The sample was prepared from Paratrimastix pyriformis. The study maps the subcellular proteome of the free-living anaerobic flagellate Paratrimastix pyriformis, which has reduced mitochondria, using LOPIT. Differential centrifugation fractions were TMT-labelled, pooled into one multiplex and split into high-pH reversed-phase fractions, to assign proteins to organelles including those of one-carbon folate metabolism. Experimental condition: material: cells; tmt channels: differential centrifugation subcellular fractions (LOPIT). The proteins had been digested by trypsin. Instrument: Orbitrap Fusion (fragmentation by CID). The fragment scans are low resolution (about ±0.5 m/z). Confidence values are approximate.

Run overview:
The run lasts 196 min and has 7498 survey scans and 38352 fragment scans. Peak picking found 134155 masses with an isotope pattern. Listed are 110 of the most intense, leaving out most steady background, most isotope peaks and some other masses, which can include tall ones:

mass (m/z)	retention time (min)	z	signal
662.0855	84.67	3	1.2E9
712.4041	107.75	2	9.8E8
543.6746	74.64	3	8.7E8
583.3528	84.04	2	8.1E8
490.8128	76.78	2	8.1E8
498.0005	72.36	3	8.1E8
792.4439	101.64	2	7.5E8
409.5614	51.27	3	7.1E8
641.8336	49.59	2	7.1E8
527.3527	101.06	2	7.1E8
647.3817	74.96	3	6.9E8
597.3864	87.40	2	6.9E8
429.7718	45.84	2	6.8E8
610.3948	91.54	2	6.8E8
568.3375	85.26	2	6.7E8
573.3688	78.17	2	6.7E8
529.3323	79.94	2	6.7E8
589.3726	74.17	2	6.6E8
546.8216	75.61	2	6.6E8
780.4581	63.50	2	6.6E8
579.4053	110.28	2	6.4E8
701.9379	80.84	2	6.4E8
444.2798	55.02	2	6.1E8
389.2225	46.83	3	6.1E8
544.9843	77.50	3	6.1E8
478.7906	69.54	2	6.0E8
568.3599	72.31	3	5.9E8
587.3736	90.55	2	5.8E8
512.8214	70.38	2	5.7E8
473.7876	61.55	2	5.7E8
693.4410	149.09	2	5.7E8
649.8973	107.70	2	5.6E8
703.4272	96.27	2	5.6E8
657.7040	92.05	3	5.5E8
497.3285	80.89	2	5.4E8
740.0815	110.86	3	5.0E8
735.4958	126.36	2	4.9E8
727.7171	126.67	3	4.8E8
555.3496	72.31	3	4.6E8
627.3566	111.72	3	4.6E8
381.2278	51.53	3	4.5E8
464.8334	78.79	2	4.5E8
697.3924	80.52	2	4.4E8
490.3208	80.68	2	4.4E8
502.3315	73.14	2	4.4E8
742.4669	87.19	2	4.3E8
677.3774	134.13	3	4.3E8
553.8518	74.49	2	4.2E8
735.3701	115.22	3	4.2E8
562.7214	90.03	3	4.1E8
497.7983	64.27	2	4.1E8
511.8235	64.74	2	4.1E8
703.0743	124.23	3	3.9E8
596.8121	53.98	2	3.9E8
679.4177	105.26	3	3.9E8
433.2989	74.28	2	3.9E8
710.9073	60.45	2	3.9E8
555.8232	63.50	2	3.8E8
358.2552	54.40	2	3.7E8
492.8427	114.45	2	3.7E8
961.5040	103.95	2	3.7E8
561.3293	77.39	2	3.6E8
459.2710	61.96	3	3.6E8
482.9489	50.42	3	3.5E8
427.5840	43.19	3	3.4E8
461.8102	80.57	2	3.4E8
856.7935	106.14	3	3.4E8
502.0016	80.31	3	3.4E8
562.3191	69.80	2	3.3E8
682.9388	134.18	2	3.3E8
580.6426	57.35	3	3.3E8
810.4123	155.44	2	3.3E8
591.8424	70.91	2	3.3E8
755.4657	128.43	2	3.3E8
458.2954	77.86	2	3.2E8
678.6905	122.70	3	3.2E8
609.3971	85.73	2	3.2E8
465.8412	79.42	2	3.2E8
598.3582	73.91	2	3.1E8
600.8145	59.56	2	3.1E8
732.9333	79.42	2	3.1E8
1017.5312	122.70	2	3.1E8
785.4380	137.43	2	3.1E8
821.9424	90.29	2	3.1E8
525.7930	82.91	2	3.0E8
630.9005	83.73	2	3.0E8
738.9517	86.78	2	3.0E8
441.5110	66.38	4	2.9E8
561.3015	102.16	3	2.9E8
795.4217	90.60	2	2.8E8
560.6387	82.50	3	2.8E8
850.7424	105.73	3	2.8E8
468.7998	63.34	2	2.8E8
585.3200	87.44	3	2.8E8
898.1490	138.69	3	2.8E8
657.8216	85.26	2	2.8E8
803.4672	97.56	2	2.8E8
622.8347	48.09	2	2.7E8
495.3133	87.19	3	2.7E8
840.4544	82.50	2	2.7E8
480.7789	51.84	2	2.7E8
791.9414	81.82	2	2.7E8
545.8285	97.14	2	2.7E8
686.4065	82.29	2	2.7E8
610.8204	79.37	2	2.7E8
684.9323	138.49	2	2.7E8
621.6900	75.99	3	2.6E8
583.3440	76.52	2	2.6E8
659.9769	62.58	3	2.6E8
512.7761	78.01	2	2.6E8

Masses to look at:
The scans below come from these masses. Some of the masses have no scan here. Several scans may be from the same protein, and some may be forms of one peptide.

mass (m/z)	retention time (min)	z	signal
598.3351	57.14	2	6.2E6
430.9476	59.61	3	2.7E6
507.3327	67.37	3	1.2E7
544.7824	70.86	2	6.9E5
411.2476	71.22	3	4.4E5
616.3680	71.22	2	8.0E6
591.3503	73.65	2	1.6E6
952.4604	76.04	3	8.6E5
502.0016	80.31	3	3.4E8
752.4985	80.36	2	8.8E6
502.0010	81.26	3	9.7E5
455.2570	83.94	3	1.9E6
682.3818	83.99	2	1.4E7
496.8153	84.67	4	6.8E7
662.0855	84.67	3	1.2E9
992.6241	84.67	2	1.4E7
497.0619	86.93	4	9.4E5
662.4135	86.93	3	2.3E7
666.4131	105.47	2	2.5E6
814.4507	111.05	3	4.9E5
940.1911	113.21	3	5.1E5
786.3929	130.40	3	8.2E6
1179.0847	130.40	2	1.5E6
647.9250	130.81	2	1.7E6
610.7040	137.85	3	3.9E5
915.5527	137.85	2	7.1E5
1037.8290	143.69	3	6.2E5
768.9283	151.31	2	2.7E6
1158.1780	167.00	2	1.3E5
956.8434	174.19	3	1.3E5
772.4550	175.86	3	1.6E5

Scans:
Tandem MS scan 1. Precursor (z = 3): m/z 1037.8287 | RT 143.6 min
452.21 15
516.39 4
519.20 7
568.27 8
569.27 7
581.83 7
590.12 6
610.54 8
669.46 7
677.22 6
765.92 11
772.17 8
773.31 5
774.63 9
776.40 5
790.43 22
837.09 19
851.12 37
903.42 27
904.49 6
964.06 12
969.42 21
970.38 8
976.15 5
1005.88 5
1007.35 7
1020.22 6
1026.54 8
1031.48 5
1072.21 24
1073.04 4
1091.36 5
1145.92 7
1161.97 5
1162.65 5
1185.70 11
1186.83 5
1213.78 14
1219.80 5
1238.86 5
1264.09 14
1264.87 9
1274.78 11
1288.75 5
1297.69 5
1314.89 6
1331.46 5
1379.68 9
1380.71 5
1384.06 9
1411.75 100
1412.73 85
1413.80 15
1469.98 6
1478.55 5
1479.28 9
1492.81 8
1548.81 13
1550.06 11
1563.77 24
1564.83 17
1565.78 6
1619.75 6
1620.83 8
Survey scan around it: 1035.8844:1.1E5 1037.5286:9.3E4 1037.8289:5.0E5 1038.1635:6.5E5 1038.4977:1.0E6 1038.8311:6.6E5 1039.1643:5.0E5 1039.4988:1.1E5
Candidate peptides:
1. (tmt)-C(cam)EASLLQMGC(cam)IAHPETDFWALYNR [secure]
Source protein: StAR-related lipid transfer protein (PAPYR_10573, A0ABQ8U8C8)
Annotated peaks:
452.21 15 y3
516.39 4 ?
519.20 7 b2
568.27 8 ?
569.27 7 ?
581.83 7 ?
590.12 6 b3
610.54 8 ?
669.46 7 ?
677.22 6 b4
765.92 11 y12-18^2+
772.17 8 ?
773.31 5 ?
774.63 9 ?
776.40 5 ?
790.43 22 b5
837.09 19 ?
851.12 37 b13^2+
903.42 27 b6
904.49 6 b6 isotope
964.06 12 b15^2+
969.42 21 y7
970.38 8 y7 isotope
976.15 5 ?
1005.88 5 ?
1007.35 7 ?
1020.22 6 ?
1026.54 8 ?
1031.48 5 b7
1072.21 24 b17^2+
1073.04 4 ?
1091.36 5 ?
1145.92 7 ?
1161.97 5 ?
1162.65 5 b8
1185.70 11 y9
1186.83 5 y9 isotope
1213.78 14 ?
1219.80 5 b9
1238.86 5 b19^2+
1264.09 14 ?
1264.87 9 ?
1274.78 11 ?
1288.75 5 ?
1297.69 5 ?
1314.89 6 ?
1331.46 5 ?
1379.68 9 b10
1380.71 5 b10 isotope
1384.06 9 ?
1411.75 100 y11
1412.73 85 y11 isotope
1413.80 15 ?
1469.98 6 ?
1478.55 5 ?
1479.28 9 ?
1492.81 8 b11
1548.81 13 y12
1550.06 11 ?
1563.77 24 b12
1564.83 17 b12 isotope
1565.78 6 ?
1619.75 6 y13
1620.83 8 y13 isotope

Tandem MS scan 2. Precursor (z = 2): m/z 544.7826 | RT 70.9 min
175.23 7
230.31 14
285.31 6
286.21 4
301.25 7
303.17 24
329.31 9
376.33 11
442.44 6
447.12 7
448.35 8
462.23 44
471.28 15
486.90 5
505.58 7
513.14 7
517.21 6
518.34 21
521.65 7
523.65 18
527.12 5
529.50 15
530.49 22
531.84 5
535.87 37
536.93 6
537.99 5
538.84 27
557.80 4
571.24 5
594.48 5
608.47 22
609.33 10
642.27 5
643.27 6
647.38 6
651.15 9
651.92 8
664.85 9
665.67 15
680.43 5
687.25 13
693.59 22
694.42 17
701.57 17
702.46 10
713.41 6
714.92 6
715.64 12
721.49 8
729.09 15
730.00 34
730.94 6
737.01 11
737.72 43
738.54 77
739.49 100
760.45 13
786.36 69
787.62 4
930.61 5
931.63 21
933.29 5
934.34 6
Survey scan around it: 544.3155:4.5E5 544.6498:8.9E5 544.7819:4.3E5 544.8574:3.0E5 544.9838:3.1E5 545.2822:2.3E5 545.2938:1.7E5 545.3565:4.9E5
Candidate peptides: not identified

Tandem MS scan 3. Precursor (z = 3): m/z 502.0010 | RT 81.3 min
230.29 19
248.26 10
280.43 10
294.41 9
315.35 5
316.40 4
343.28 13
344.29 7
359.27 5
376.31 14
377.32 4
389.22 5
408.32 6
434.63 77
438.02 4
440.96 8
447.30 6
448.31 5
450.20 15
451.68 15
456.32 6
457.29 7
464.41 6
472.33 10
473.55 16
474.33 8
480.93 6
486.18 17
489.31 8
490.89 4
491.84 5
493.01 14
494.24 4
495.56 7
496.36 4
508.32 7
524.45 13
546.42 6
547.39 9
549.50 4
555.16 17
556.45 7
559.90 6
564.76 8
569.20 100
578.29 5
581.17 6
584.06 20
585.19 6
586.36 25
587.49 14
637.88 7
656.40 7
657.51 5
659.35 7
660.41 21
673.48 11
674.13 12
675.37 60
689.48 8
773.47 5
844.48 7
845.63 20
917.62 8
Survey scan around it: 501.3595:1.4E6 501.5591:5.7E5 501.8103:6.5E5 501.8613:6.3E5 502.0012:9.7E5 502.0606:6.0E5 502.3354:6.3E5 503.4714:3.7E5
Candidate peptides:
1. (tmt)-K(tmt)PMSLIK(tmt) [probable]
Source protein: 40S ribosomal protein S15-3 (PAPYR_5395, A0ABQ8UHZ8)
Annotated peaks:
230.29 19 ?
248.26 10 ?
280.43 10 ?
294.41 9 b1^2+
315.35 5 ?
316.40 4 ?
343.28 13 ?
344.29 7 ?
359.27 5 y1-17
376.31 14 y1
377.32 4 y1 isotope
389.22 5 ?
408.32 6 ?
434.63 77 ?
438.02 4 ?
440.96 8 ?
447.30 6 ?
448.31 5 ?
450.20 15 ?
451.68 15 b4^2+
456.32 6 ?
457.29 7 ?
464.41 6 ?
472.33 10 y2-17
473.55 16 ?
474.33 8 ?
480.93 6 ?
486.18 17 ?
489.31 8 y2
490.89 4 ?
491.84 5 ?
493.01 14 ?
494.24 4 ?
495.56 7 ?
496.36 4 ?
508.32 7 b5^2+
524.45 13 ?
546.42 6 ?
547.39 9 ?
549.50 4 ?
555.16 17 ?
556.45 7 ?
559.90 6 ?
564.76 8 ?
569.20 100 ?
578.29 5 ?
581.17 6 ?
584.06 20 ?
585.19 6 ?
586.36 25 ?
587.49 14 ?
637.88 7 ?
656.40 7 a2
657.51 5 ?
659.35 7 ?
660.41 21 ?
673.48 11 ?
674.13 12 ?
675.37 60 ?
689.48 8 y4
773.47 5 ?
844.48 7 ?
845.63 20 ?
917.62 8 y6

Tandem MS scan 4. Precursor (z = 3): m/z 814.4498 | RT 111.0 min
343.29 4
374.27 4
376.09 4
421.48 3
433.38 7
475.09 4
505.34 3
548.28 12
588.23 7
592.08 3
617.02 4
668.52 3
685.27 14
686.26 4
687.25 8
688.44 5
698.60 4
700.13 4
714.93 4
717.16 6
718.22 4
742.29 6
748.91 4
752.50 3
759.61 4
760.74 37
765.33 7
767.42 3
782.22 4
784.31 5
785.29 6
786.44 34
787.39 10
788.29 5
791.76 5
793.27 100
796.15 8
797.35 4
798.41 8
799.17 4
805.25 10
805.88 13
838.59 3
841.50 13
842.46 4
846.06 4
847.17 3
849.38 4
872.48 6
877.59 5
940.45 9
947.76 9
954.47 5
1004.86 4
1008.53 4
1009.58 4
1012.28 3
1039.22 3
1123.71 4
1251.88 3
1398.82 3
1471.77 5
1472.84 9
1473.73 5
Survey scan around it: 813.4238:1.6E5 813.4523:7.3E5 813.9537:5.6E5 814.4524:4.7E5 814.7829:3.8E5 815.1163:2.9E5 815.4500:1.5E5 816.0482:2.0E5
Candidate peptides:
1. (tmt)-NMIVVPEM(ox)VGSVVGVHN(deam)GK(tmt) [secure]
Source protein: 40S ribosomal protein S15-3 (PAPYR_5395, A0ABQ8UHZ8)
Annotated peaks:
343.29 4 ?
374.27 4 ?
376.09 4 ?
421.48 3 ?
433.38 7 y2
475.09 4 b2
505.34 3 ?
548.28 12 y3
588.23 7 b3
592.08 3 ?
617.02 4 ?
668.52 3 ?
685.27 14 y4
686.26 4 y4 isotope
687.25 8 b4
688.44 5 b4 isotope
698.60 4 ?
700.13 4 ?
714.93 4 ?
717.16 6 ?
718.22 4 ?
742.29 6 ?
748.91 4 ?
752.50 3 ?
759.61 4 ?
760.74 37 ?
765.33 7 ?
767.42 3 y5-17
782.22 4 ?
784.31 5 y5
785.29 6 ?
786.44 34 b5
787.39 10 b5 isotope
788.29 5 ?
791.76 5 ?
793.27 100 ?
796.15 8 ?
797.35 4 ?
798.41 8 ?
799.17 4 ?
805.25 10 ?
805.88 13 ?
838.59 3 ?
841.50 13 y6
842.46 4 y6 isotope
846.06 4 ?
847.17 3 ?
849.38 4 ?
872.48 6 ?
877.59 5 ?
940.45 9 y7
947.76 9 b16^2+
954.47 5 ?
1004.86 4 ?
1008.53 4 ?
1009.58 4 ?
1012.28 3 ?
1039.22 3 ?
1123.71 4 ?
1251.88 3 ?
1398.82 3 ?
1471.77 5 ?
1472.84 9 ?
1473.73 5 ?

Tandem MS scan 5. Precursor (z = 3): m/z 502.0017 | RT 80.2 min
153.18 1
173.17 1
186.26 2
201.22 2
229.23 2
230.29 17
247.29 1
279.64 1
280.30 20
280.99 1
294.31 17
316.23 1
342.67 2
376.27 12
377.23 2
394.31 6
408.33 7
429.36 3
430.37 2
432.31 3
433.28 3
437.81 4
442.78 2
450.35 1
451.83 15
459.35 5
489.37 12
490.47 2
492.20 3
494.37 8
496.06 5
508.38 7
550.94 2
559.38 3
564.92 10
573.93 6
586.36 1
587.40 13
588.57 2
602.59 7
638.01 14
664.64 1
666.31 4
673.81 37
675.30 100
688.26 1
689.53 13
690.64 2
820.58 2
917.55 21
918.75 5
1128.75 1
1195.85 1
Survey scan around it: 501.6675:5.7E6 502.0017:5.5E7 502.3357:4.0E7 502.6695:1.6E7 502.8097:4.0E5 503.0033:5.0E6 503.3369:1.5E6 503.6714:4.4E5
The same precursor as scan 3. Recurring here: that scan's b1^2+, b4^2+, b5^2+, y1, y2, y4 and y6.
Candidate peptides:
1. (tmt)-K(tmt)PMSLIK(tmt) [secure]
Source protein: 40S ribosomal protein S15-3 (PAPYR_5395, A0ABQ8UHZ8)
Annotated peaks:
153.18 1 ?
173.17 1 ?
186.26 2 ?
201.22 2 ?
229.23 2 ?
230.29 17 ?
247.29 1 ?
279.64 1 ?
280.30 20 ?
280.99 1 ?
294.31 17 b1^2+
316.23 1 ?
342.67 2 ?
376.27 12 y1
377.23 2 y1 isotope
394.31 6 ?
408.33 7 b3^2+
429.36 3 ?
430.37 2 ?
432.31 3 ?
433.28 3 ?
437.81 4 ?
442.78 2 ?
450.35 1 ?
451.83 15 b4^2+
459.35 5 y6^2+
489.37 12 y2
490.47 2 y2 isotope
492.20 3 ?
494.37 8 ?
496.06 5 p-18^3+
508.38 7 b5^2+
550.94 2 ?
559.38 3 a1
564.92 10 b6^2+
573.93 6 ?
586.36 1 ?
587.40 13 b1
588.57 2 b1 isotope
602.59 7 y3
638.01 14 ?
664.64 1 ?
666.31 4 ?
673.81 37 ?
675.30 100 ?
688.26 1 ?
689.53 13 y4
690.64 2 y4 isotope
820.58 2 y5
917.55 21 y6
918.75 5 ?
1128.75 1 b6
1195.85 1 ?

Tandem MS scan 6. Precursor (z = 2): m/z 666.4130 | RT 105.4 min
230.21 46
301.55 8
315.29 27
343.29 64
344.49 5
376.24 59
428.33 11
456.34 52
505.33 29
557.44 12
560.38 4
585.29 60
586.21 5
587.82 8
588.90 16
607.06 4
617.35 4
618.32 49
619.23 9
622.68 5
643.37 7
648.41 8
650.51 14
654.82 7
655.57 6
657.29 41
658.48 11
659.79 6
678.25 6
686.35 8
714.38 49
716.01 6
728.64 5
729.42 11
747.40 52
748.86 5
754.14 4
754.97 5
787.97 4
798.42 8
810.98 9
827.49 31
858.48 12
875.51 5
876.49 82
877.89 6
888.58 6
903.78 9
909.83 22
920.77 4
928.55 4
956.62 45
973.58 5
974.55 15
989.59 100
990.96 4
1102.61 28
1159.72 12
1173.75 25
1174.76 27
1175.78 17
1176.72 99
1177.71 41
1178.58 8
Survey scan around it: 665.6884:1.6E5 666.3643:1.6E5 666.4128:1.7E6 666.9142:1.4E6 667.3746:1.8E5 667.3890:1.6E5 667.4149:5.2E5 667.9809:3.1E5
Candidate peptides:
1. (tmt)-LIEELEK(tmt) [secure]
Source protein: DNA-directed RNA polymerase III subunit RPC9 (PAPYR_94, A0ABQ8UXP9)
Annotated peaks:
230.21 46 ?
301.55 8 ?
315.29 27 a1
343.29 64 b1
344.49 5 ?
376.24 59 y1
428.33 11 a2
456.34 52 b2
505.33 29 y2
557.44 12 a3
560.38 4 ?
585.29 60 b3
586.21 5 b3 isotope
587.82 8 ?
588.90 16 ?
607.06 4 ?
617.35 4 ?
618.32 49 y3
619.23 9 y3 isotope
622.68 5 ?
643.37 7 ?
648.41 8 ?
650.51 14 ?
654.82 7 ?
655.57 6 ?
657.29 41 p-18^2+
658.48 11 ?
659.79 6 ?
678.25 6 ?
686.35 8 a4
714.38 49 b4
716.01 6 ?
728.64 5 ?
729.42 11 y4-18
747.40 52 y4
748.86 5 ?
754.14 4 ?
754.97 5 ?
787.97 4 ?
798.42 8 ?
810.98 9 ?
827.49 31 b5
858.48 12 y5-18
875.51 5 ?
876.49 82 y5
877.89 6 ?
888.58 6 ?
903.78 9 ?
909.83 22 ?
920.77 4 ?
928.55 4 a6
956.62 45 b6
973.58 5 ?
974.55 15 ?
989.59 100 y6
990.96 4 ?
1102.61 28 ?
1159.72 12 ?
1173.75 25 ?
1174.76 27 ?
1175.78 17 ?
1176.72 99 ?
1177.71 41 ?
1178.58 8 ?

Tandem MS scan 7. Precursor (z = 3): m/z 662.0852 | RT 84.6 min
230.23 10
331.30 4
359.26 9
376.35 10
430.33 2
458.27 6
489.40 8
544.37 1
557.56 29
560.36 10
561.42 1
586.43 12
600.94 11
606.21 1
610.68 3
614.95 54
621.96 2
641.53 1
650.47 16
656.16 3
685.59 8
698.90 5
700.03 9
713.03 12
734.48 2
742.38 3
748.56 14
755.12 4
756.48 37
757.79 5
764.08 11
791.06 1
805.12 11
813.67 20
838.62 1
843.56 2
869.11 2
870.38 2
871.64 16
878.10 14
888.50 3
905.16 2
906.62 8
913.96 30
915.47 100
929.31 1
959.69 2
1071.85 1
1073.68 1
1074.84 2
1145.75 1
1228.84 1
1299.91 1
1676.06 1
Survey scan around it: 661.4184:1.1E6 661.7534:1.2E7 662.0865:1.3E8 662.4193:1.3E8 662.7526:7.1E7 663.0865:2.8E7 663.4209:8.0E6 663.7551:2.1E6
Candidate peptides:
1. (tmt)-EVQVGEK(tmt)PVAIK(tmt) [secure]
Source protein: 40S ribosomal protein S15-3 (PAPYR_5395, A0ABQ8UHZ8)
Annotated peaks:
230.23 10 ?
331.30 4 a1
359.26 9 b1
376.35 10 y1
430.33 2 ?
458.27 6 b2
489.40 8 y2
544.37 1 ?
557.56 29 y6^2+
560.36 10 y3
561.42 1 y3 isotope
586.43 12 b3
600.94 11 ?
606.21 1 ?
610.68 3 ?
614.95 54 b7^2+
621.96 2 y7^2+
641.53 1 ?
650.47 16 y8^2+
656.16 3 p-18^3+
685.59 8 b4
698.90 5 ?
700.03 9 y9^2+
713.03 12 b9^2+
734.48 2 ?
742.38 3 b5
748.56 14 b10^2+
755.12 4 y10-18^2+
756.48 37 y5
757.79 5 ?
764.08 11 y10^2+
791.06 1 ?
805.12 11 b11^2+
813.67 20 y11^2+
838.62 1 ?
843.56 2 ?
869.11 2 ?
870.38 2 ?
871.64 16 b6
878.10 14 ?
888.50 3 ?
905.16 2 ?
906.62 8 ?
913.96 30 ?
915.47 100 ?
929.31 1 ?
959.69 2 ?
1071.85 1 ?
1073.68 1 ?
1074.84 2 ?
1145.75 1 ?
1228.84 1 b7
1299.91 1 y8
1676.06 1 ?

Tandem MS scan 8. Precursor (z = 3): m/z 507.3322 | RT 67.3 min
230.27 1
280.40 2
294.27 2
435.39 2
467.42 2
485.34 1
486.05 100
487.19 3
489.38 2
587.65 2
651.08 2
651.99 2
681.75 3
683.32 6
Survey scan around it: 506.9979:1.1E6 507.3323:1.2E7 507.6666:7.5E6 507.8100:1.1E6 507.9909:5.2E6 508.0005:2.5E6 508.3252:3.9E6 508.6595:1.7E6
Candidate peptides:
1. (tmt)-K(tmt)PM(ox)SLIK(tmt) [probable]
Source protein: 40S ribosomal protein S15-3 (PAPYR_5395, A0ABQ8UHZ8)
Annotated peaks:
230.27 1 ?
280.40 2 ?
294.27 2 b1^2+
435.39 2 ?
467.42 2 ?
485.34 1 ?
486.05 100 ?
487.19 3 ?
489.38 2 ?
587.65 2 ?
651.08 2 ?
651.99 2 ?
681.75 3 ?
683.32 6 ?

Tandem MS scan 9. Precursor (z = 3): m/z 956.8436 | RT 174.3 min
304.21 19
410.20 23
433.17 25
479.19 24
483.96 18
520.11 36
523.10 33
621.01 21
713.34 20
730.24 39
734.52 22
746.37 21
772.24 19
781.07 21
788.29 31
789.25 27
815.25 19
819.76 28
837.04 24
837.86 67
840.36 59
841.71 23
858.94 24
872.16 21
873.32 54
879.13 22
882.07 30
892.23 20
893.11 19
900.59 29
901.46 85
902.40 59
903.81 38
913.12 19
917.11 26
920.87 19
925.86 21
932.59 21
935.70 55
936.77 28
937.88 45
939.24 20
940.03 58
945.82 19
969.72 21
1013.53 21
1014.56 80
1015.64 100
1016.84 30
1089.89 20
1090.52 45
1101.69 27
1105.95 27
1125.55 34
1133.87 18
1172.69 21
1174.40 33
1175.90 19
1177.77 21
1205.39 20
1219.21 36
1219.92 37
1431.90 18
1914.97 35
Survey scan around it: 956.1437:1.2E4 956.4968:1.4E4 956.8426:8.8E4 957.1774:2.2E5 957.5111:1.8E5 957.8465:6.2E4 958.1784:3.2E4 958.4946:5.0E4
Candidate peptides:
1. (tmt)-LWQMLLSAQENEAGIPQALIEER [probable]
Source protein: Serine/arginine repetitive matrix protein 1 (PAPYR_3492, A0ABQ8UNQ5)
Annotated peaks:
304.21 19 y2
410.20 23 ?
433.17 25 y3
479.19 24 ?
483.96 18 ?
520.11 36 ?
523.10 33 ?
621.01 21 ?
713.34 20 y6-17
730.24 39 y6
734.52 22 ?
746.37 21 ?
772.24 19 b11^2+
781.07 21 ?
788.29 31 b4
789.25 27 ?
815.25 19 ?
819.76 28 ?
837.04 24 b12^2+
837.86 67 ?
840.36 59 ?
841.71 23 ?
858.94 24 ?
872.16 21 ?
873.32 54 ?
879.13 22 ?
882.07 30 ?
892.23 20 ?
893.11 19 ?
900.59 29 ?
901.46 85 b5
902.40 59 b5 isotope
903.81 38 ?
913.12 19 ?
917.11 26 ?
920.87 19 ?
925.86 21 ?
932.59 21 ?
935.70 55 ?
936.77 28 ?
937.88 45 ?
939.24 20 ?
940.03 58 ?
945.82 19 ?
969.72 21 ?
1013.53 21 ?
1014.56 80 b6
1015.64 100 ?
1016.84 30 ?
1089.89 20 ?
1090.52 45 ?
1101.69 27 b7
1105.95 27 ?
1125.55 34 y10
1133.87 18 ?
1172.69 21 b8
1174.40 33 ?
1175.90 19 ?
1177.77 21 ?
1205.39 20 ?
1219.21 36 ?
1219.92 37 ?
1431.90 18 ?
1914.97 35 ?

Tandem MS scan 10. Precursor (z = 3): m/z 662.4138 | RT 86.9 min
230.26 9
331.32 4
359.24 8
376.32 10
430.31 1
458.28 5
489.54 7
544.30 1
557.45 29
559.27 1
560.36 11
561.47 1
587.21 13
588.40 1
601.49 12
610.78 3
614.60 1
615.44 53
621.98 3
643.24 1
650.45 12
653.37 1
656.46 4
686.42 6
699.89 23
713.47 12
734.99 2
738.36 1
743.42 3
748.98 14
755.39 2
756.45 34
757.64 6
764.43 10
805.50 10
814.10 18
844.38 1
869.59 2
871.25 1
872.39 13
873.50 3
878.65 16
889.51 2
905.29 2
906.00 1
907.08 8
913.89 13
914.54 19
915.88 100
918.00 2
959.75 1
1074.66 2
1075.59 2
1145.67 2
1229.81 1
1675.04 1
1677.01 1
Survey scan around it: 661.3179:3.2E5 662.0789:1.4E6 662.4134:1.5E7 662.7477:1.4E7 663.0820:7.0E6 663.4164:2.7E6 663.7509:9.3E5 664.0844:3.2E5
Relative to scan 7, this peptide measures about 0.99 Da heavier. The peaks in common include scan 7's y3, y5, y6^2+, y7^2+, y8^2+, y9^2+, y10^2+ and y11^2+.
Candidate peptides:
1. (tmt)-EVQ(deam)VGEK(tmt)PVAIK(tmt) [secure]
Source protein: 40S ribosomal protein S15-3 (PAPYR_5395, A0ABQ8UHZ8)
Annotated peaks:
230.26 9 ?
331.32 4 a1
359.24 8 b1
376.32 10 y1
430.31 1 ?
458.28 5 b2
489.54 7 y2
544.30 1 ?
557.45 29 y6^2+
559.27 1 ?
560.36 11 y3
561.47 1 y3 isotope
587.21 13 b3
588.40 1 b3 isotope
601.49 12 ?
610.78 3 ?
614.60 1 ?
615.44 53 b7^2+
621.98 3 y7^2+
643.24 1 ?
650.45 12 y8^2+
653.37 1 ?
656.46 4 p-18^3+
686.42 6 b4
699.89 23 y9^2+
713.47 12 b9^2+
734.99 2 ?
738.36 1 ?
743.42 3 b5
748.98 14 b10^2+
755.39 2 ?
756.45 34 y5
757.64 6 y5 isotope
764.43 10 y10^2+
805.50 10 ?
814.10 18 y11^2+
844.38 1 ?
869.59 2 ?
871.25 1 ?
872.39 13 b6
873.50 3 b6 isotope
878.65 16 ?
889.51 2 ?
905.29 2 ?
906.00 1 ?
907.08 8 ?
913.89 13 ?
914.54 19 ?
915.88 100 ?
918.00 2 ?
959.75 1 ?
1074.66 2 ?
1075.59 2 ?
1145.67 2 ?
1229.81 1 ?
1675.04 1 ?
1677.01 1 ?

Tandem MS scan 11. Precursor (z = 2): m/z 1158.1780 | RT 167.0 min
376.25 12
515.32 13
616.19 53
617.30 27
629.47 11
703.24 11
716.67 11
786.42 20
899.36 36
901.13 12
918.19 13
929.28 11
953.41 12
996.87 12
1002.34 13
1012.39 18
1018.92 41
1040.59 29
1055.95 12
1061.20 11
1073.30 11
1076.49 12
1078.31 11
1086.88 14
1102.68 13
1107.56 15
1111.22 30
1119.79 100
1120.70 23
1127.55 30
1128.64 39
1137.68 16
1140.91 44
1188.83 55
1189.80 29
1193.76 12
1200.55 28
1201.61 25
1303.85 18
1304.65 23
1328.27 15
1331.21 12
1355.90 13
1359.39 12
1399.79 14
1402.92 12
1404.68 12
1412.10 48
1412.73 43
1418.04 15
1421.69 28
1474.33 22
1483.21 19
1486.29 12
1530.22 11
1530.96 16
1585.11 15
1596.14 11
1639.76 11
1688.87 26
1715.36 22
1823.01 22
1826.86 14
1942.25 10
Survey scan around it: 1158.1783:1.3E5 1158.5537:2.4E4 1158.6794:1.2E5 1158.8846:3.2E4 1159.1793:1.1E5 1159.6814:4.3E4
Candidate peptides:
1. (tmt)-GVELSALLDLNTEELIK(tmt) [probable]
Source protein: 40S ribosomal protein S15-3 (PAPYR_5395, A0ABQ8UHZ8)
Annotated peaks:
376.25 12 y1
515.32 13 b3
616.19 53 ?
617.30 27 ?
629.47 11 ?
703.24 11 ?
716.67 11 ?
786.42 20 b6
899.36 36 b7
901.13 12 y14^2+
918.19 13 ?
929.28 11 ?
953.41 12 ?
996.87 12 ?
1002.34 13 ?
1012.39 18 b8
1018.92 41 ?
1040.59 29 ?
1055.95 12 ?
1061.20 11 ?
1073.30 11 ?
1076.49 12 ?
1078.31 11 ?
1086.88 14 ?
1102.68 13 ?
1107.56 15 ?
1111.22 30 ?
1119.79 100 ?
1120.70 23 ?
1127.55 30 b9
1128.64 39 ?
1137.68 16 ?
1140.91 44 ?
1188.83 55 y8
1189.80 29 y8 isotope
1193.76 12 ?
1200.55 28 ?
1201.61 25 ?
1303.85 18 y9
1304.65 23 ?
1328.27 15 ?
1331.21 12 ?
1355.90 13 ?
1359.39 12 ?
1399.79 14 y10-17
1402.92 12 ?
1404.68 12 ?
1412.10 48 ?
1412.73 43 ?
1418.04 15 ?
1421.69 28 ?
1474.33 22 ?
1483.21 19 ?
1486.29 12 ?
1530.22 11 ?
1530.96 16 ?
1585.11 15 ?
1596.14 11 ?
1639.76 11 ?
1688.87 26 ?
1715.36 22 ?
1823.01 22 ?
1826.86 14 b15
1942.25 10 ?

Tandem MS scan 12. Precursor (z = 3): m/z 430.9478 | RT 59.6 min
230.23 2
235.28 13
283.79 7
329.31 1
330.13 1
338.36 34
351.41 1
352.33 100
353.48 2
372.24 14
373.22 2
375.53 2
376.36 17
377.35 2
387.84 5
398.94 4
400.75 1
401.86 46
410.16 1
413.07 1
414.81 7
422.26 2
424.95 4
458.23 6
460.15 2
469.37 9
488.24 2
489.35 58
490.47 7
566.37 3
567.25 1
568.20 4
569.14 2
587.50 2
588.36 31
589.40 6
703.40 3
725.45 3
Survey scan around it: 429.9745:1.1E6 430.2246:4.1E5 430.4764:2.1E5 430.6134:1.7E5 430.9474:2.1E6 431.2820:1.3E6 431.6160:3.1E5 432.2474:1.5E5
Candidate peptides:
1. (tmt)-AAPPHVLK(tmt) [secure]
Source protein: DNA-directed RNA polymerase III subunit RPC9 (PAPYR_94, A0ABQ8UXP9)
Annotated peaks:
230.23 2 ?
235.28 13 b3^2+
283.79 7 b4^2+
329.31 1 ?
330.13 1 ?
338.36 34 ?
351.41 1 ?
352.33 100 b5^2+
353.48 2 ?
372.24 14 b2
373.22 2 b2 isotope
375.53 2 ?
376.36 17 y1
377.35 2 y1 isotope
387.84 5 ?
398.94 4 ?
400.75 1 ?
401.86 46 b6^2+
410.16 1 ?
413.07 1 ?
414.81 7 ?
422.26 2 ?
424.95 4 p-18^3+
458.23 6 b7^2+
460.15 2 ?
469.37 9 b3
488.24 2 ?
489.35 58 y2
490.47 7 y2 isotope
566.37 3 b4
567.25 1 b4 isotope
568.20 4 ?
569.14 2 ?
587.50 2 ?
588.36 31 y3
589.40 6 y3 isotope
703.40 3 b5
725.45 3 y4

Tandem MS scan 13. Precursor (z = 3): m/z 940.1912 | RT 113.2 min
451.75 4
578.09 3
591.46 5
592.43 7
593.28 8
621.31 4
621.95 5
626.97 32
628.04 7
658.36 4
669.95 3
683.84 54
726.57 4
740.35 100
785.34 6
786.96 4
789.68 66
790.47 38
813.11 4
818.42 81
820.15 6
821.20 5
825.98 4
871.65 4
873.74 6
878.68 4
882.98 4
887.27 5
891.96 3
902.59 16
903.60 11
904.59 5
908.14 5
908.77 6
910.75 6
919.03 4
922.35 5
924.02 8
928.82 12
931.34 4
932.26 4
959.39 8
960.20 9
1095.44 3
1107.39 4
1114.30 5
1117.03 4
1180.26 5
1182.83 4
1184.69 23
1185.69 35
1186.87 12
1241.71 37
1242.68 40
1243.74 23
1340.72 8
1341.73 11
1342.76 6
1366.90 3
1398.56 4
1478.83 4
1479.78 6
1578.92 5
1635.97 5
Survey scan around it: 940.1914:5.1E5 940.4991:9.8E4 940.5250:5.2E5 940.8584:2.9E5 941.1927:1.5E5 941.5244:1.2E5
Candidate peptides:
1. (tmt)-NARPTGGAGAVAILVGPNAPIVMEGTR [probable]
Source protein: Hydroxymethylglutaryl-CoA synthase (PAPYR_616, A0ABQ8UVY4)
Annotated peaks:
451.75 4 ?
578.09 3 ?
591.46 5 b11^2+
592.43 7 ?
593.28 8 y5
621.31 4 ?
621.95 5 ?
626.97 32 b12^2+
628.04 7 ?
658.36 4 ?
669.95 3 ?
683.84 54 b13^2+
726.57 4 ?
740.35 100 b14^2+
785.34 6 ?
786.96 4 ?
789.68 66 b15^2+
790.47 38 ?
813.11 4 ?
818.42 81 b16^2+
820.15 6 ?
821.20 5 ?
825.98 4 ?
871.65 4 ?
873.74 6 ?
878.68 4 ?
882.98 4 ?
887.27 5 ?
891.96 3 ?
902.59 16 y8
903.60 11 y8 isotope
904.59 5 ?
908.14 5 ?
908.77 6 ?
910.75 6 ?
919.03 4 ?
922.35 5 ?
924.02 8 ?
928.82 12 ?
931.34 4 ?
932.26 4 ?
959.39 8 b19^2+
960.20 9 ?
1095.44 3 ?
1107.39 4 ?
1114.30 5 ?
1117.03 4 ?
1180.26 5 ?
1182.83 4 ?
1184.69 23 y11
1185.69 35 ?
1186.87 12 ?
1241.71 37 y12
1242.68 40 ?
1243.74 23 ?
1340.72 8 y13
1341.73 11 ?
1342.76 6 ?
1366.90 3 ?
1398.56 4 ?
1478.83 4 b14
1479.78 6 ?
1578.92 5 ?
1635.97 5 ?

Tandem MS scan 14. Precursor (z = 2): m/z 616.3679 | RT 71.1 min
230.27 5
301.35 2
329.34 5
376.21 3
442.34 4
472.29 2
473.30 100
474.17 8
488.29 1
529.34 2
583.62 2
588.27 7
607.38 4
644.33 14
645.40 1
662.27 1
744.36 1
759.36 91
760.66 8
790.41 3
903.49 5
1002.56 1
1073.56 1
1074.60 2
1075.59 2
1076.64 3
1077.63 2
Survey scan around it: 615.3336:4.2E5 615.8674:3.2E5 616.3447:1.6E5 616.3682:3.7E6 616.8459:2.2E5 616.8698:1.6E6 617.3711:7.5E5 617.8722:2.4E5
Candidate peptides:
1. (tmt)-VLSDDPK(tmt) [secure]
Source protein: StAR-related lipid transfer protein (PAPYR_10573, A0ABQ8U8C8)
Annotated peaks:
230.27 5 ?
301.35 2 a1
329.34 5 b1
376.21 3 y1
442.34 4 b2
472.29 2 ?
473.30 100 y2
474.17 8 y2 isotope
488.29 1 ?
529.34 2 b3
583.62 2 ?
588.27 7 y3
607.38 4 p-18^2+
644.33 14 b4
645.40 1 b4 isotope
662.27 1 ?
744.36 1 ?
759.36 91 b5
760.66 8 ?
790.41 3 y5
903.49 5 y6
1002.56 1 ?
1073.56 1 ?
1074.60 2 ?
1075.59 2 ?
1076.64 3 ?
1077.63 2 ?

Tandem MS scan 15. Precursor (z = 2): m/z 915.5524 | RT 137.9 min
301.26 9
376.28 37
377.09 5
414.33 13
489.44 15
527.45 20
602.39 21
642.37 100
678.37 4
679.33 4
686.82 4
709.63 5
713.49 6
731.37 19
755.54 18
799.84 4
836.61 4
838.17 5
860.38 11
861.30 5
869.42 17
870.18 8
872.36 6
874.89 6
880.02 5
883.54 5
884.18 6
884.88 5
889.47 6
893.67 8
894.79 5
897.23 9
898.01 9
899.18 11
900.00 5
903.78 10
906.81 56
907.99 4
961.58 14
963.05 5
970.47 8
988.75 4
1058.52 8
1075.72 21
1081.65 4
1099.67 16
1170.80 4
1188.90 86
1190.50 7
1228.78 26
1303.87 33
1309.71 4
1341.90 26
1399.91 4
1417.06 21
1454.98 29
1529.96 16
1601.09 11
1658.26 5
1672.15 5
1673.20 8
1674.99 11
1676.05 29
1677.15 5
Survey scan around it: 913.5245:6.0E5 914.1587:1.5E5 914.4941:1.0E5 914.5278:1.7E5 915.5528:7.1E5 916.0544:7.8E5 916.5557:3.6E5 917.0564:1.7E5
Compared with scan 11, the neutral mass is about 485.25 Da lighter. Recurring here: that scan's y1, y8 and y9. Shifted by that mass: scan 11's b6 to 301.26 (b1 here), b7 to 414.33 (b2 here), b8 to 527.45 (b3 here), b9 to 642.37 (b4 here), b15 to 1341.90 (b10 here).
Candidate peptides:
1. (tmt)-ALLDLNTEELIK(tmt) [secure]
Source protein: 40S ribosomal protein S15-3 (PAPYR_5395, A0ABQ8UHZ8)
Annotated peaks:
301.26 9 b1
376.28 37 y1
377.09 5 y1 isotope
414.33 13 b2
489.44 15 y2
527.45 20 b3
602.39 21 y3
642.37 100 b4
678.37 4 ?
679.33 4 ?
686.82 4 ?
709.63 5 ?
713.49 6 y4-18
731.37 19 y4
755.54 18 b5
799.84 4 ?
836.61 4 ?
838.17 5 ?
860.38 11 y5
861.30 5 y5 isotope
869.42 17 b6
870.18 8 ?
872.36 6 ?
874.89 6 ?
880.02 5 ?
883.54 5 ?
884.18 6 ?
884.88 5 ?
889.47 6 ?
893.67 8 ?
894.79 5 ?
897.23 9 ?
898.01 9 ?
899.18 11 ?
900.00 5 ?
903.78 10 ?
906.81 56 p-18^2+
907.99 4 ?
961.58 14 y6
963.05 5 ?
970.47 8 b7
988.75 4 ?
1058.52 8 y7-17
1075.72 21 y7
1081.65 4 b8-18
1099.67 16 b8
1170.80 4 y8-18
1188.90 86 y8
1190.50 7 ?
1228.78 26 b9
1303.87 33 y9
1309.71 4 ?
1341.90 26 b10
1399.91 4 y10-17
1417.06 21 y10
1454.98 29 b11
1529.96 16 y11
1601.09 11 ?
1658.26 5 ?
1672.15 5 ?
1673.20 8 ?
1674.99 11 ?
1676.05 29 ?
1677.15 5 ?

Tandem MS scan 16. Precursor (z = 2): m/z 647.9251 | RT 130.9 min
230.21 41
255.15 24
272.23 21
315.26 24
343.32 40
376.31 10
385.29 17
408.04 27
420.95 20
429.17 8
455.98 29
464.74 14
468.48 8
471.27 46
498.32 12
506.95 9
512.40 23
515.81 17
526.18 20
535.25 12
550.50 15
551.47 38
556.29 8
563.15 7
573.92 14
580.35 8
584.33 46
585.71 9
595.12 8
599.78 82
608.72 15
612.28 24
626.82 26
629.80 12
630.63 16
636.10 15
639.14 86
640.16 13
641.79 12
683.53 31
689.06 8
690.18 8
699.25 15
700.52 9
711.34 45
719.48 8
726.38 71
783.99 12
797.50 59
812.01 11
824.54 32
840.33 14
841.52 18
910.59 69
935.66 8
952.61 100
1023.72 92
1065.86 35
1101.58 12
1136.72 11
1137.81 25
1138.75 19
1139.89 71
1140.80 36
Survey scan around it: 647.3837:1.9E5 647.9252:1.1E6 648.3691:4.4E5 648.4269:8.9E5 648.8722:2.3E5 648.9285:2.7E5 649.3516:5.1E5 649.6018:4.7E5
Candidate peptides:
1. (tmt)-LQIVNLLPR [secure]
Source protein: DNA-directed RNA polymerase III subunit RPC9 (PAPYR_94, A0ABQ8UXP9)
Annotated peaks:
230.21 41 ?
255.15 24 y2-17
272.23 21 y2
315.26 24 a1
343.32 40 b1
376.31 10 ?
385.29 17 y3
408.04 27 ?
420.95 20 ?
429.17 8 ?
455.98 29 ?
464.74 14 ?
468.48 8 y8-17^2+
471.27 46 b2
498.32 12 y4
506.95 9 ?
512.40 23 ?
515.81 17 ?
526.18 20 ?
535.25 12 ?
550.50 15 ?
551.47 38 ?
556.29 8 ?
563.15 7 ?
573.92 14 ?
580.35 8 ?
584.33 46 b3
585.71 9 ?
595.12 8 ?
599.78 82 ?
608.72 15 ?
612.28 24 y5
626.82 26 ?
629.80 12 ?
630.63 16 ?
636.10 15 ?
639.14 86 p-18^2+
640.16 13 ?
641.79 12 ?
683.53 31 b4
689.06 8 ?
690.18 8 ?
699.25 15 ?
700.52 9 ?
711.34 45 y6
719.48 8 ?
726.38 71 ?
783.99 12 ?
797.50 59 b5
812.01 11 ?
824.54 32 y7
840.33 14 ?
841.52 18 ?
910.59 69 b6
935.66 8 y8-17
952.61 100 y8
1023.72 92 b7
1065.86 35 ?
1101.58 12 ?
1136.72 11 ?
1137.81 25 ?
1138.75 19 ?
1139.89 71 ?
1140.80 36 ?

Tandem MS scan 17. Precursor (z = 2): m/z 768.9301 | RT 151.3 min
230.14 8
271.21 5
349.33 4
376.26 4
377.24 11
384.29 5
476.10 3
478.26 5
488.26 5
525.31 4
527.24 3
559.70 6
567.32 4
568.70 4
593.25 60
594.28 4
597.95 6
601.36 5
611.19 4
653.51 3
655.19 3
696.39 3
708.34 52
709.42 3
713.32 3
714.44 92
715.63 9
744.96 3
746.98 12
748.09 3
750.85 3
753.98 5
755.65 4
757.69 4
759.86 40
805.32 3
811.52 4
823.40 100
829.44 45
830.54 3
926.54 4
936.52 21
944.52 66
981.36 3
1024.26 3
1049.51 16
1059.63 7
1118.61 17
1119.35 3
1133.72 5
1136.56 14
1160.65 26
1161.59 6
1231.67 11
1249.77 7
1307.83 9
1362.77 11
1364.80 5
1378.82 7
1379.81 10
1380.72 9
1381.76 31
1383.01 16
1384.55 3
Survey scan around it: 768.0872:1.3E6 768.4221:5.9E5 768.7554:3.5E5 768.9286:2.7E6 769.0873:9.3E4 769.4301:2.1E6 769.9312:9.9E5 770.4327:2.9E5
Candidate peptides:
1. (tmt)-FTDDDLLSILR [secure]
Source protein: DNA-directed RNA polymerase III subunit RPC9 (PAPYR_94, A0ABQ8UXP9)
Annotated peaks:
230.14 8 ?
271.21 5 y2-17
349.33 4 a1
376.26 4 ?
377.24 11 b1
384.29 5 y3-17
476.10 3 ?
478.26 5 b2
488.26 5 y4
525.31 4 ?
527.24 3 ?
559.70 6 ?
567.32 4 ?
568.70 4 ?
593.25 60 b3
594.28 4 b3 isotope
597.95 6 ?
601.36 5 y5
611.19 4 ?
653.51 3 ?
655.19 3 ?
696.39 3 y6-18
708.34 52 b4
709.42 3 b4 isotope
713.32 3 ?
714.44 92 y6
715.63 9 y6 isotope
744.96 3 ?
746.98 12 ?
748.09 3 ?
750.85 3 ?
753.98 5 ?
755.65 4 ?
757.69 4 ?
759.86 40 p-18^2+
805.32 3 b5-18
811.52 4 y7-18
823.40 100 b5
829.44 45 y7
830.54 3 y7 isotope
926.54 4 y8-18
936.52 21 b6
944.52 66 y8
981.36 3 ?
1024.26 3 ?
1049.51 16 b7
1059.63 7 y9
1118.61 17 b8-18
1119.35 3 ?
1133.72 5 ?
1136.56 14 b8
1160.65 26 y10
1161.59 6 y10 isotope
1231.67 11 b9-18
1249.77 7 b9
1307.83 9 ?
1362.77 11 b10
1364.80 5 ?
1378.82 7 ?
1379.81 10 ?
1380.72 9 ?
1381.76 31 ?
1383.01 16 ?
1384.55 3 ?

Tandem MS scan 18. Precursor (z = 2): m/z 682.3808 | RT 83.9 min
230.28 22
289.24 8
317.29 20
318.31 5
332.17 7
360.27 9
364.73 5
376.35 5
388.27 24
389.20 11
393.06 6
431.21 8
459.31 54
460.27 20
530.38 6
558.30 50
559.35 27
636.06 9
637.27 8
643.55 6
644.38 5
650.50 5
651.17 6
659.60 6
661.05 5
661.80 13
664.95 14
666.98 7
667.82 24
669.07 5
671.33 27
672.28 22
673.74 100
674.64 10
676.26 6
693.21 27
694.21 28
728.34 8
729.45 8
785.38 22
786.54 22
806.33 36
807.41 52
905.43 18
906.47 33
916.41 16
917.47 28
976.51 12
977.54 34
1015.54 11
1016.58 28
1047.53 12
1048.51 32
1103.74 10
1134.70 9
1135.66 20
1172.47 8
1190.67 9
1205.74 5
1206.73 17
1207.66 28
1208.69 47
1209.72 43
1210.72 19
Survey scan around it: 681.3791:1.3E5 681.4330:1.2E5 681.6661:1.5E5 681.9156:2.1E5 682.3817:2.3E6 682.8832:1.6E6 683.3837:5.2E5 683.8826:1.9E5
Candidate peptides:
1. (tmt)-SAAVLGGMVSSR [secure]
Source protein: StAR-related lipid transfer protein (PAPYR_10573, A0ABQ8U8C8)
Annotated peaks:
230.28 22 ?
289.24 8 a1
317.29 20 ?
318.31 5 ?
332.17 7 y3-17
360.27 9 a2
364.73 5 ?
376.35 5 ?
388.27 24 b2
389.20 11 ?
393.06 6 ?
431.21 8 ?
459.31 54 b3
460.27 20 b3 isotope
530.38 6 a4
558.30 50 b4
559.35 27 ?
636.06 9 ?
637.27 8 ?
643.55 6 ?
644.38 5 ?
650.50 5 ?
651.17 6 ?
659.60 6 ?
661.05 5 ?
661.80 13 ?
664.95 14 ?
666.98 7 ?
667.82 24 ?
669.07 5 ?
671.33 27 b5
672.28 22 ?
673.74 100 p-18^2+
674.64 10 ?
676.26 6 y7-17
693.21 27 y7
694.21 28 ?
728.34 8 b6
729.45 8 ?
785.38 22 b7
786.54 22 ?
806.33 36 y8
807.41 52 ?
905.43 18 y9
906.47 33 ?
916.41 16 b8
917.47 28 ?
976.51 12 y10
977.54 34 ?
1015.54 11 b9
1016.58 28 ?
1047.53 12 y11
1048.51 32 ?
1103.74 10 ?
1134.70 9 ?
1135.66 20 ?
1172.47 8 ?
1190.67 9 ?
1205.74 5 ?
1206.73 17 ?
1207.66 28 ?
1208.69 47 ?
1209.72 43 ?
1210.72 19 ?

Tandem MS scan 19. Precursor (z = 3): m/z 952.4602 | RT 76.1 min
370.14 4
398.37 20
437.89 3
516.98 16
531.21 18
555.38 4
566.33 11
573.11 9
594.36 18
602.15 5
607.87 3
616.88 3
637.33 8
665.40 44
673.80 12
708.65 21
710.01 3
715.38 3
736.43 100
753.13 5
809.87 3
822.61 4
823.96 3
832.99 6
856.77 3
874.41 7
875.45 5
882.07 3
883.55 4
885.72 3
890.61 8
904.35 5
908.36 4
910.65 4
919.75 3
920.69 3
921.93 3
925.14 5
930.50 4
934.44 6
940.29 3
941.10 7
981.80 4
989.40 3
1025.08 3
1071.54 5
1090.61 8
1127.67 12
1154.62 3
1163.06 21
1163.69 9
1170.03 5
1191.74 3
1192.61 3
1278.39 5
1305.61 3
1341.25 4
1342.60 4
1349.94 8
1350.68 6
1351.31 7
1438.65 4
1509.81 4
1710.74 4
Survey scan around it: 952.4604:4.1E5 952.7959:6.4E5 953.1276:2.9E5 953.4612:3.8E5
Candidate peptides: unknown

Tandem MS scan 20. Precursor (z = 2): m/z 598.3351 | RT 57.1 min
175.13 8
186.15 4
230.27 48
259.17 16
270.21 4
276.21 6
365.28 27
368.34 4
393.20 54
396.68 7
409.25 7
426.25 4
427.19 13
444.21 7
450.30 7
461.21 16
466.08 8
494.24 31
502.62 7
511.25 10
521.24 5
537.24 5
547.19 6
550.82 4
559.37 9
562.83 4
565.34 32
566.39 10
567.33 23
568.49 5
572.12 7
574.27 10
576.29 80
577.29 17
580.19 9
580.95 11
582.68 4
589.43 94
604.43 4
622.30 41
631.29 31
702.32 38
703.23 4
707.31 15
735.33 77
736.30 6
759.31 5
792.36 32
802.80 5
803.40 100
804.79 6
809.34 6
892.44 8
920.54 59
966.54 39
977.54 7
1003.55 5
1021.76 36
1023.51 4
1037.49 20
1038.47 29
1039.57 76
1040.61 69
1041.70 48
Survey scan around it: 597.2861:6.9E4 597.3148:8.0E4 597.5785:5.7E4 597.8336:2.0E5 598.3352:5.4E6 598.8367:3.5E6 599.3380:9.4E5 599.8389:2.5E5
Candidate peptides:
1. (tmt)-YTAGLGQTR [secure]
Source protein: Hydroxymethylglutaryl-CoA synthase (PAPYR_616, A0ABQ8UVY4)
Annotated peaks:
175.13 8 y1
186.15 4 ?
230.27 48 ?
259.17 16 y2-17
270.21 4 ?
276.21 6 y2
365.28 27 a1
368.34 4 ?
393.20 54 b1
396.68 7 ?
409.25 7 ?
426.25 4 ?
427.19 13 ?
444.21 7 y4-17
450.30 7 ?
461.21 16 y4
466.08 8 ?
494.24 31 b2
502.62 7 ?
511.25 10 ?
521.24 5 ?
537.24 5 a3
547.19 6 b3-18
550.82 4 ?
559.37 9 ?
562.83 4 ?
565.34 32 b3
566.39 10 b3 isotope
567.33 23 ?
568.49 5 ?
572.12 7 ?
574.27 10 y5
576.29 80 ?
577.29 17 ?
580.19 9 ?
580.95 11 ?
582.68 4 ?
589.43 94 p-18^2+
604.43 4 b4-18
622.30 41 b4
631.29 31 y6
702.32 38 y7
703.23 4 y7 isotope
707.31 15 ?
735.33 77 b5
736.30 6 b5 isotope
759.31 5 ?
792.36 32 b6
802.80 5 ?
803.40 100 y8
804.79 6 ?
809.34 6 ?
892.44 8 a7
920.54 59 b7
966.54 39 ?
977.54 7 ?
1003.55 5 b8-18
1021.76 36 ?
1023.51 4 ?
1037.49 20 ?
1038.47 29 ?
1039.57 76 ?
1040.61 69 ?
1041.70 48 ?

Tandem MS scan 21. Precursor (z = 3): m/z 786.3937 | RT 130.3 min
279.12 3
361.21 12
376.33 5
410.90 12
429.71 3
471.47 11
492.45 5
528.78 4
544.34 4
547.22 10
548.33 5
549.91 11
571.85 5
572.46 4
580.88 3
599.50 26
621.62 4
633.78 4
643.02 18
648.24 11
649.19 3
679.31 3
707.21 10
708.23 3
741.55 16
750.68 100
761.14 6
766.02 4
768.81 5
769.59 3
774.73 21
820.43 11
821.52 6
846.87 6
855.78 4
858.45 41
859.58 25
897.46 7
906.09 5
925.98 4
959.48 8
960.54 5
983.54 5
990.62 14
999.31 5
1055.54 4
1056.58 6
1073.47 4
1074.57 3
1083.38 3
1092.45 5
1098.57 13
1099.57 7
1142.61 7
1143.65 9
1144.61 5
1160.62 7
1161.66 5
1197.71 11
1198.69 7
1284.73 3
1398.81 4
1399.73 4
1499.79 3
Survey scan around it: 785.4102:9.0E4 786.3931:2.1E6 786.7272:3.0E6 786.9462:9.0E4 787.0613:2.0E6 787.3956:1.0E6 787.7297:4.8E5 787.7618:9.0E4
Candidate peptides:
1. (tmt)-DAQYIYDVSNTPLTGEWR [secure]
Source protein: StAR-related lipid transfer protein (PAPYR_10573, A0ABQ8U8C8)
Annotated peaks:
279.12 3 ?
361.21 12 y2
376.33 5 ?
410.90 12 b5^2+
429.71 3 y7^2+
471.47 11 ?
492.45 5 ?
528.78 4 ?
544.34 4 b3
547.22 10 y4
548.33 5 y4 isotope
549.91 11 b7^2+
571.85 5 ?
572.46 4 ?
580.88 3 y10^2+
599.50 26 b8^2+
621.62 4 ?
633.78 4 b9-18^2+
643.02 18 b9^2+
648.24 11 y5
649.19 3 y5 isotope
679.31 3 ?
707.21 10 b4
708.23 3 b4 isotope
741.55 16 b11-18^2+
750.68 100 b11^2+
761.14 6 ?
766.02 4 ?
768.81 5 ?
769.59 3 ?
774.73 21 ?
820.43 11 b5
821.52 6 b5 isotope
846.87 6 ?
855.78 4 ?
858.45 41 y7
859.58 25 y7 isotope
897.46 7 ?
906.09 5 b14^2+
925.98 4 ?
959.48 8 y8
960.54 5 y8 isotope
983.54 5 b6
990.62 14 ?
999.31 5 ?
1055.54 4 y9-18
1056.58 6 ?
1073.47 4 y9
1074.57 3 y9 isotope
1083.38 3 ?
1092.45 5 ?
1098.57 13 b7
1099.57 7 b7 isotope
1142.61 7 ?
1143.65 9 ?
1144.61 5 ?
1160.62 7 y10
1161.66 5 y10 isotope
1197.71 11 b8
1198.69 7 b8 isotope
1284.73 3 b9
1398.81 4 b10
1399.73 4 ?
1499.79 3 b11

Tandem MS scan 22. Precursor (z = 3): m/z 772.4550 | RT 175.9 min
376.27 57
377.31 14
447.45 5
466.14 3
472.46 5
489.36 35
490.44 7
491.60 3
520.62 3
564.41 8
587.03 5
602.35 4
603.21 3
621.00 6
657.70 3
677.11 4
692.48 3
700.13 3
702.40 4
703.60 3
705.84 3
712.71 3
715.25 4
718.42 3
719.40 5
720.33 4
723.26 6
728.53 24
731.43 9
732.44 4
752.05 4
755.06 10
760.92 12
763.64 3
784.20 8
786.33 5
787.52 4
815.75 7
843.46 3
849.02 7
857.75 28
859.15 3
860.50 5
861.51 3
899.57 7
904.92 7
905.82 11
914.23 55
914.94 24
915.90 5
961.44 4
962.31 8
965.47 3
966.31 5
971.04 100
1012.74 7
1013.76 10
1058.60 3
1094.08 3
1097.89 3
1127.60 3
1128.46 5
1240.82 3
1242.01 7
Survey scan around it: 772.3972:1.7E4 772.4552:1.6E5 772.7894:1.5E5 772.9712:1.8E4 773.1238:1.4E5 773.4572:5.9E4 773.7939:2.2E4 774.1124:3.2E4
Same neutral mass as scan 11, at another charge, but 9 min later. Recurring here: scan 11's b7, b8, b9 and y1.
Candidate peptides:
1. (tmt)-GVELSALLDLNTEELIK(tmt) [secure]
Source protein: 40S ribosomal protein S15-3 (PAPYR_5395, A0ABQ8UHZ8)
Annotated peaks:
376.27 57 y1
377.31 14 y1 isotope
447.45 5 ?
466.14 3 ?
472.46 5 ?
489.36 35 y2
490.44 7 y2 isotope
491.60 3 ?
520.62 3 ?
564.41 8 b9^2+
587.03 5 ?
602.35 4 y3
603.21 3 ?
621.00 6 ?
657.70 3 ?
677.11 4 ?
692.48 3 ?
700.13 3 ?
702.40 4 ?
703.60 3 ?
705.84 3 ?
712.71 3 ?
715.25 4 ?
718.42 3 ?
719.40 5 ?
720.33 4 ?
723.26 6 ?
728.53 24 b12^2+
731.43 9 y4
732.44 4 y4 isotope
752.05 4 ?
755.06 10 ?
760.92 12 ?
763.64 3 ?
784.20 8 ?
786.33 5 ?
787.52 4 ?
815.75 7 ?
843.46 3 y5-17
849.02 7 ?
857.75 28 b14^2+
859.15 3 ?
860.50 5 y5
861.51 3 y5 isotope
899.57 7 b7
904.92 7 ?
905.82 11 ?
914.23 55 b15^2+
914.94 24 ?
915.90 5 ?
961.44 4 ?
962.31 8 ?
965.47 3 ?
966.31 5 ?
971.04 100 b16^2+
1012.74 7 b8
1013.76 10 ?
1058.60 3 y7-17
1094.08 3 ?
1097.89 3 ?
1127.60 3 b9
1128.46 5 ?
1240.82 3 b10
1242.01 7 ?

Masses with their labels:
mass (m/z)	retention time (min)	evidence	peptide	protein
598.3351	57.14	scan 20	(tmt)-YTAGLGQTR	Hydroxymethylglutaryl-CoA synthase (A0ABQ8UVY4)
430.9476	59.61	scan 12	(tmt)-AAPPHVLK(tmt)	DNA-directed RNA polymerase III subunit RPC9 (A0ABQ8UXP9)
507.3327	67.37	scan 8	(tmt)-K(tmt)PM(ox)SLIK(tmt)	40S ribosomal protein S15-3 (A0ABQ8UHZ8)
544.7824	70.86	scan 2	not assigned	-
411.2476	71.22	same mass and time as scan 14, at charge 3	(tmt)-VLSDDPK(tmt)	StAR-related lipid transfer protein (A0ABQ8U8C8)
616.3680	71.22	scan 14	(tmt)-VLSDDPK(tmt)	StAR-related lipid transfer protein (A0ABQ8U8C8)
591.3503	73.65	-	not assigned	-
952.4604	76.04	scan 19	not assigned	-
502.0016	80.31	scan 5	(tmt)-K(tmt)PMSLIK(tmt)	40S ribosomal protein S15-3 (A0ABQ8UHZ8)
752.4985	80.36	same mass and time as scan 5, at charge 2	(tmt)-K(tmt)PMSLIK(tmt)	40S ribosomal protein S15-3 (A0ABQ8UHZ8)
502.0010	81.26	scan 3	(tmt)-K(tmt)PMSLIK(tmt)	40S ribosomal protein S15-3 (A0ABQ8UHZ8)
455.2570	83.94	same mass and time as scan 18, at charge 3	(tmt)-SAAVLGGMVSSR	StAR-related lipid transfer protein (A0ABQ8U8C8)
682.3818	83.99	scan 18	(tmt)-SAAVLGGMVSSR	StAR-related lipid transfer protein (A0ABQ8U8C8)
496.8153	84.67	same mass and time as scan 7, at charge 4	(tmt)-EVQVGEK(tmt)PVAIK(tmt)	40S ribosomal protein S15-3 (A0ABQ8UHZ8)
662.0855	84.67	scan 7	(tmt)-EVQVGEK(tmt)PVAIK(tmt)	40S ribosomal protein S15-3 (A0ABQ8UHZ8)
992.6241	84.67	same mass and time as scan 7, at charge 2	(tmt)-EVQVGEK(tmt)PVAIK(tmt)	40S ribosomal protein S15-3 (A0ABQ8UHZ8)
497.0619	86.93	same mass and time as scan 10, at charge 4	(tmt)-EVQ(deam)VGEK(tmt)PVAIK(tmt)	40S ribosomal protein S15-3 (A0ABQ8UHZ8)
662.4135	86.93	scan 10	(tmt)-EVQ(deam)VGEK(tmt)PVAIK(tmt)	40S ribosomal protein S15-3 (A0ABQ8UHZ8)
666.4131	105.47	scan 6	(tmt)-LIEELEK(tmt)	DNA-directed RNA polymerase III subunit RPC9 (A0ABQ8UXP9)
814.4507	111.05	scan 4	(tmt)-NMIVVPEM(ox)VGSVVGVHN(deam)GK(tmt)	40S ribosomal protein S15-3 (A0ABQ8UHZ8)
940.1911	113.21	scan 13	(tmt)-NARPTGGAGAVAILVGPNAPIVMEGTR	Hydroxymethylglutaryl-CoA synthase (A0ABQ8UVY4)
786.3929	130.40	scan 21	(tmt)-DAQYIYDVSNTPLTGEWR	StAR-related lipid transfer protein (A0ABQ8U8C8)
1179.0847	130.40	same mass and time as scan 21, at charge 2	(tmt)-DAQYIYDVSNTPLTGEWR	StAR-related lipid transfer protein (A0ABQ8U8C8)
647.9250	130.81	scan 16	(tmt)-LQIVNLLPR	DNA-directed RNA polymerase III subunit RPC9 (A0ABQ8UXP9)
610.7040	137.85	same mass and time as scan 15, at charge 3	(tmt)-ALLDLNTEELIK(tmt)	40S ribosomal protein S15-3 (A0ABQ8UHZ8)
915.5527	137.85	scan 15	(tmt)-ALLDLNTEELIK(tmt)	40S ribosomal protein S15-3 (A0ABQ8UHZ8)
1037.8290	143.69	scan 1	(tmt)-C(cam)EASLLQMGC(cam)IAHPETDFWALYNR	StAR-related lipid transfer protein (A0ABQ8U8C8)
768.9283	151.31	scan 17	(tmt)-FTDDDLLSILR	DNA-directed RNA polymerase III subunit RPC9 (A0ABQ8UXP9)
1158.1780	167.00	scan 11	(tmt)-GVELSALLDLNTEELIK(tmt)	40S ribosomal protein S15-3 (A0ABQ8UHZ8)
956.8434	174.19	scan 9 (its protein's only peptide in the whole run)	(tmt)-LWQMLLSAQENEAGIPQALIEER	Serine/arginine repetitive matrix protein 1 (A0ABQ8UNQ5) (rests on one peptide)
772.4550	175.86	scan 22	(tmt)-GVELSALLDLNTEELIK(tmt)	40S ribosomal protein S15-3 (A0ABQ8UHZ8)

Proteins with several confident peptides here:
- Scans 1, 14, 18 and 21: 4 peptides of StAR-related lipid transfer protein (PAPYR_10573, A0ABQ8U8C8). These scans cover residues 13-37 and 82-117 of its 247 residues.
- Scans 3, 4, 5, 7, 8, 10, 11, 15 and 22: 5 peptides of 40S ribosomal protein S15-3 (PAPYR_5395, A0ABQ8UHZ8). These scans cover residues 37-53, 70-76, 84-95 and 100-118 of its 163 residues.
- Scans 6, 12, 16 and 17: 4 peptides of DNA-directed RNA polymerase III subunit RPC9 (PAPYR_94, A0ABQ8UXP9). These scans cover residues 46-53, 80-86, 95-103 and 119-129 of its 258 residues.
- Scans 13 and 20: 2 peptides of Hydroxymethylglutaryl-CoA synthase (PAPYR_616, A0ABQ8UVY4). These scans cover residues 37-45 and 152-178 of its 451 residues.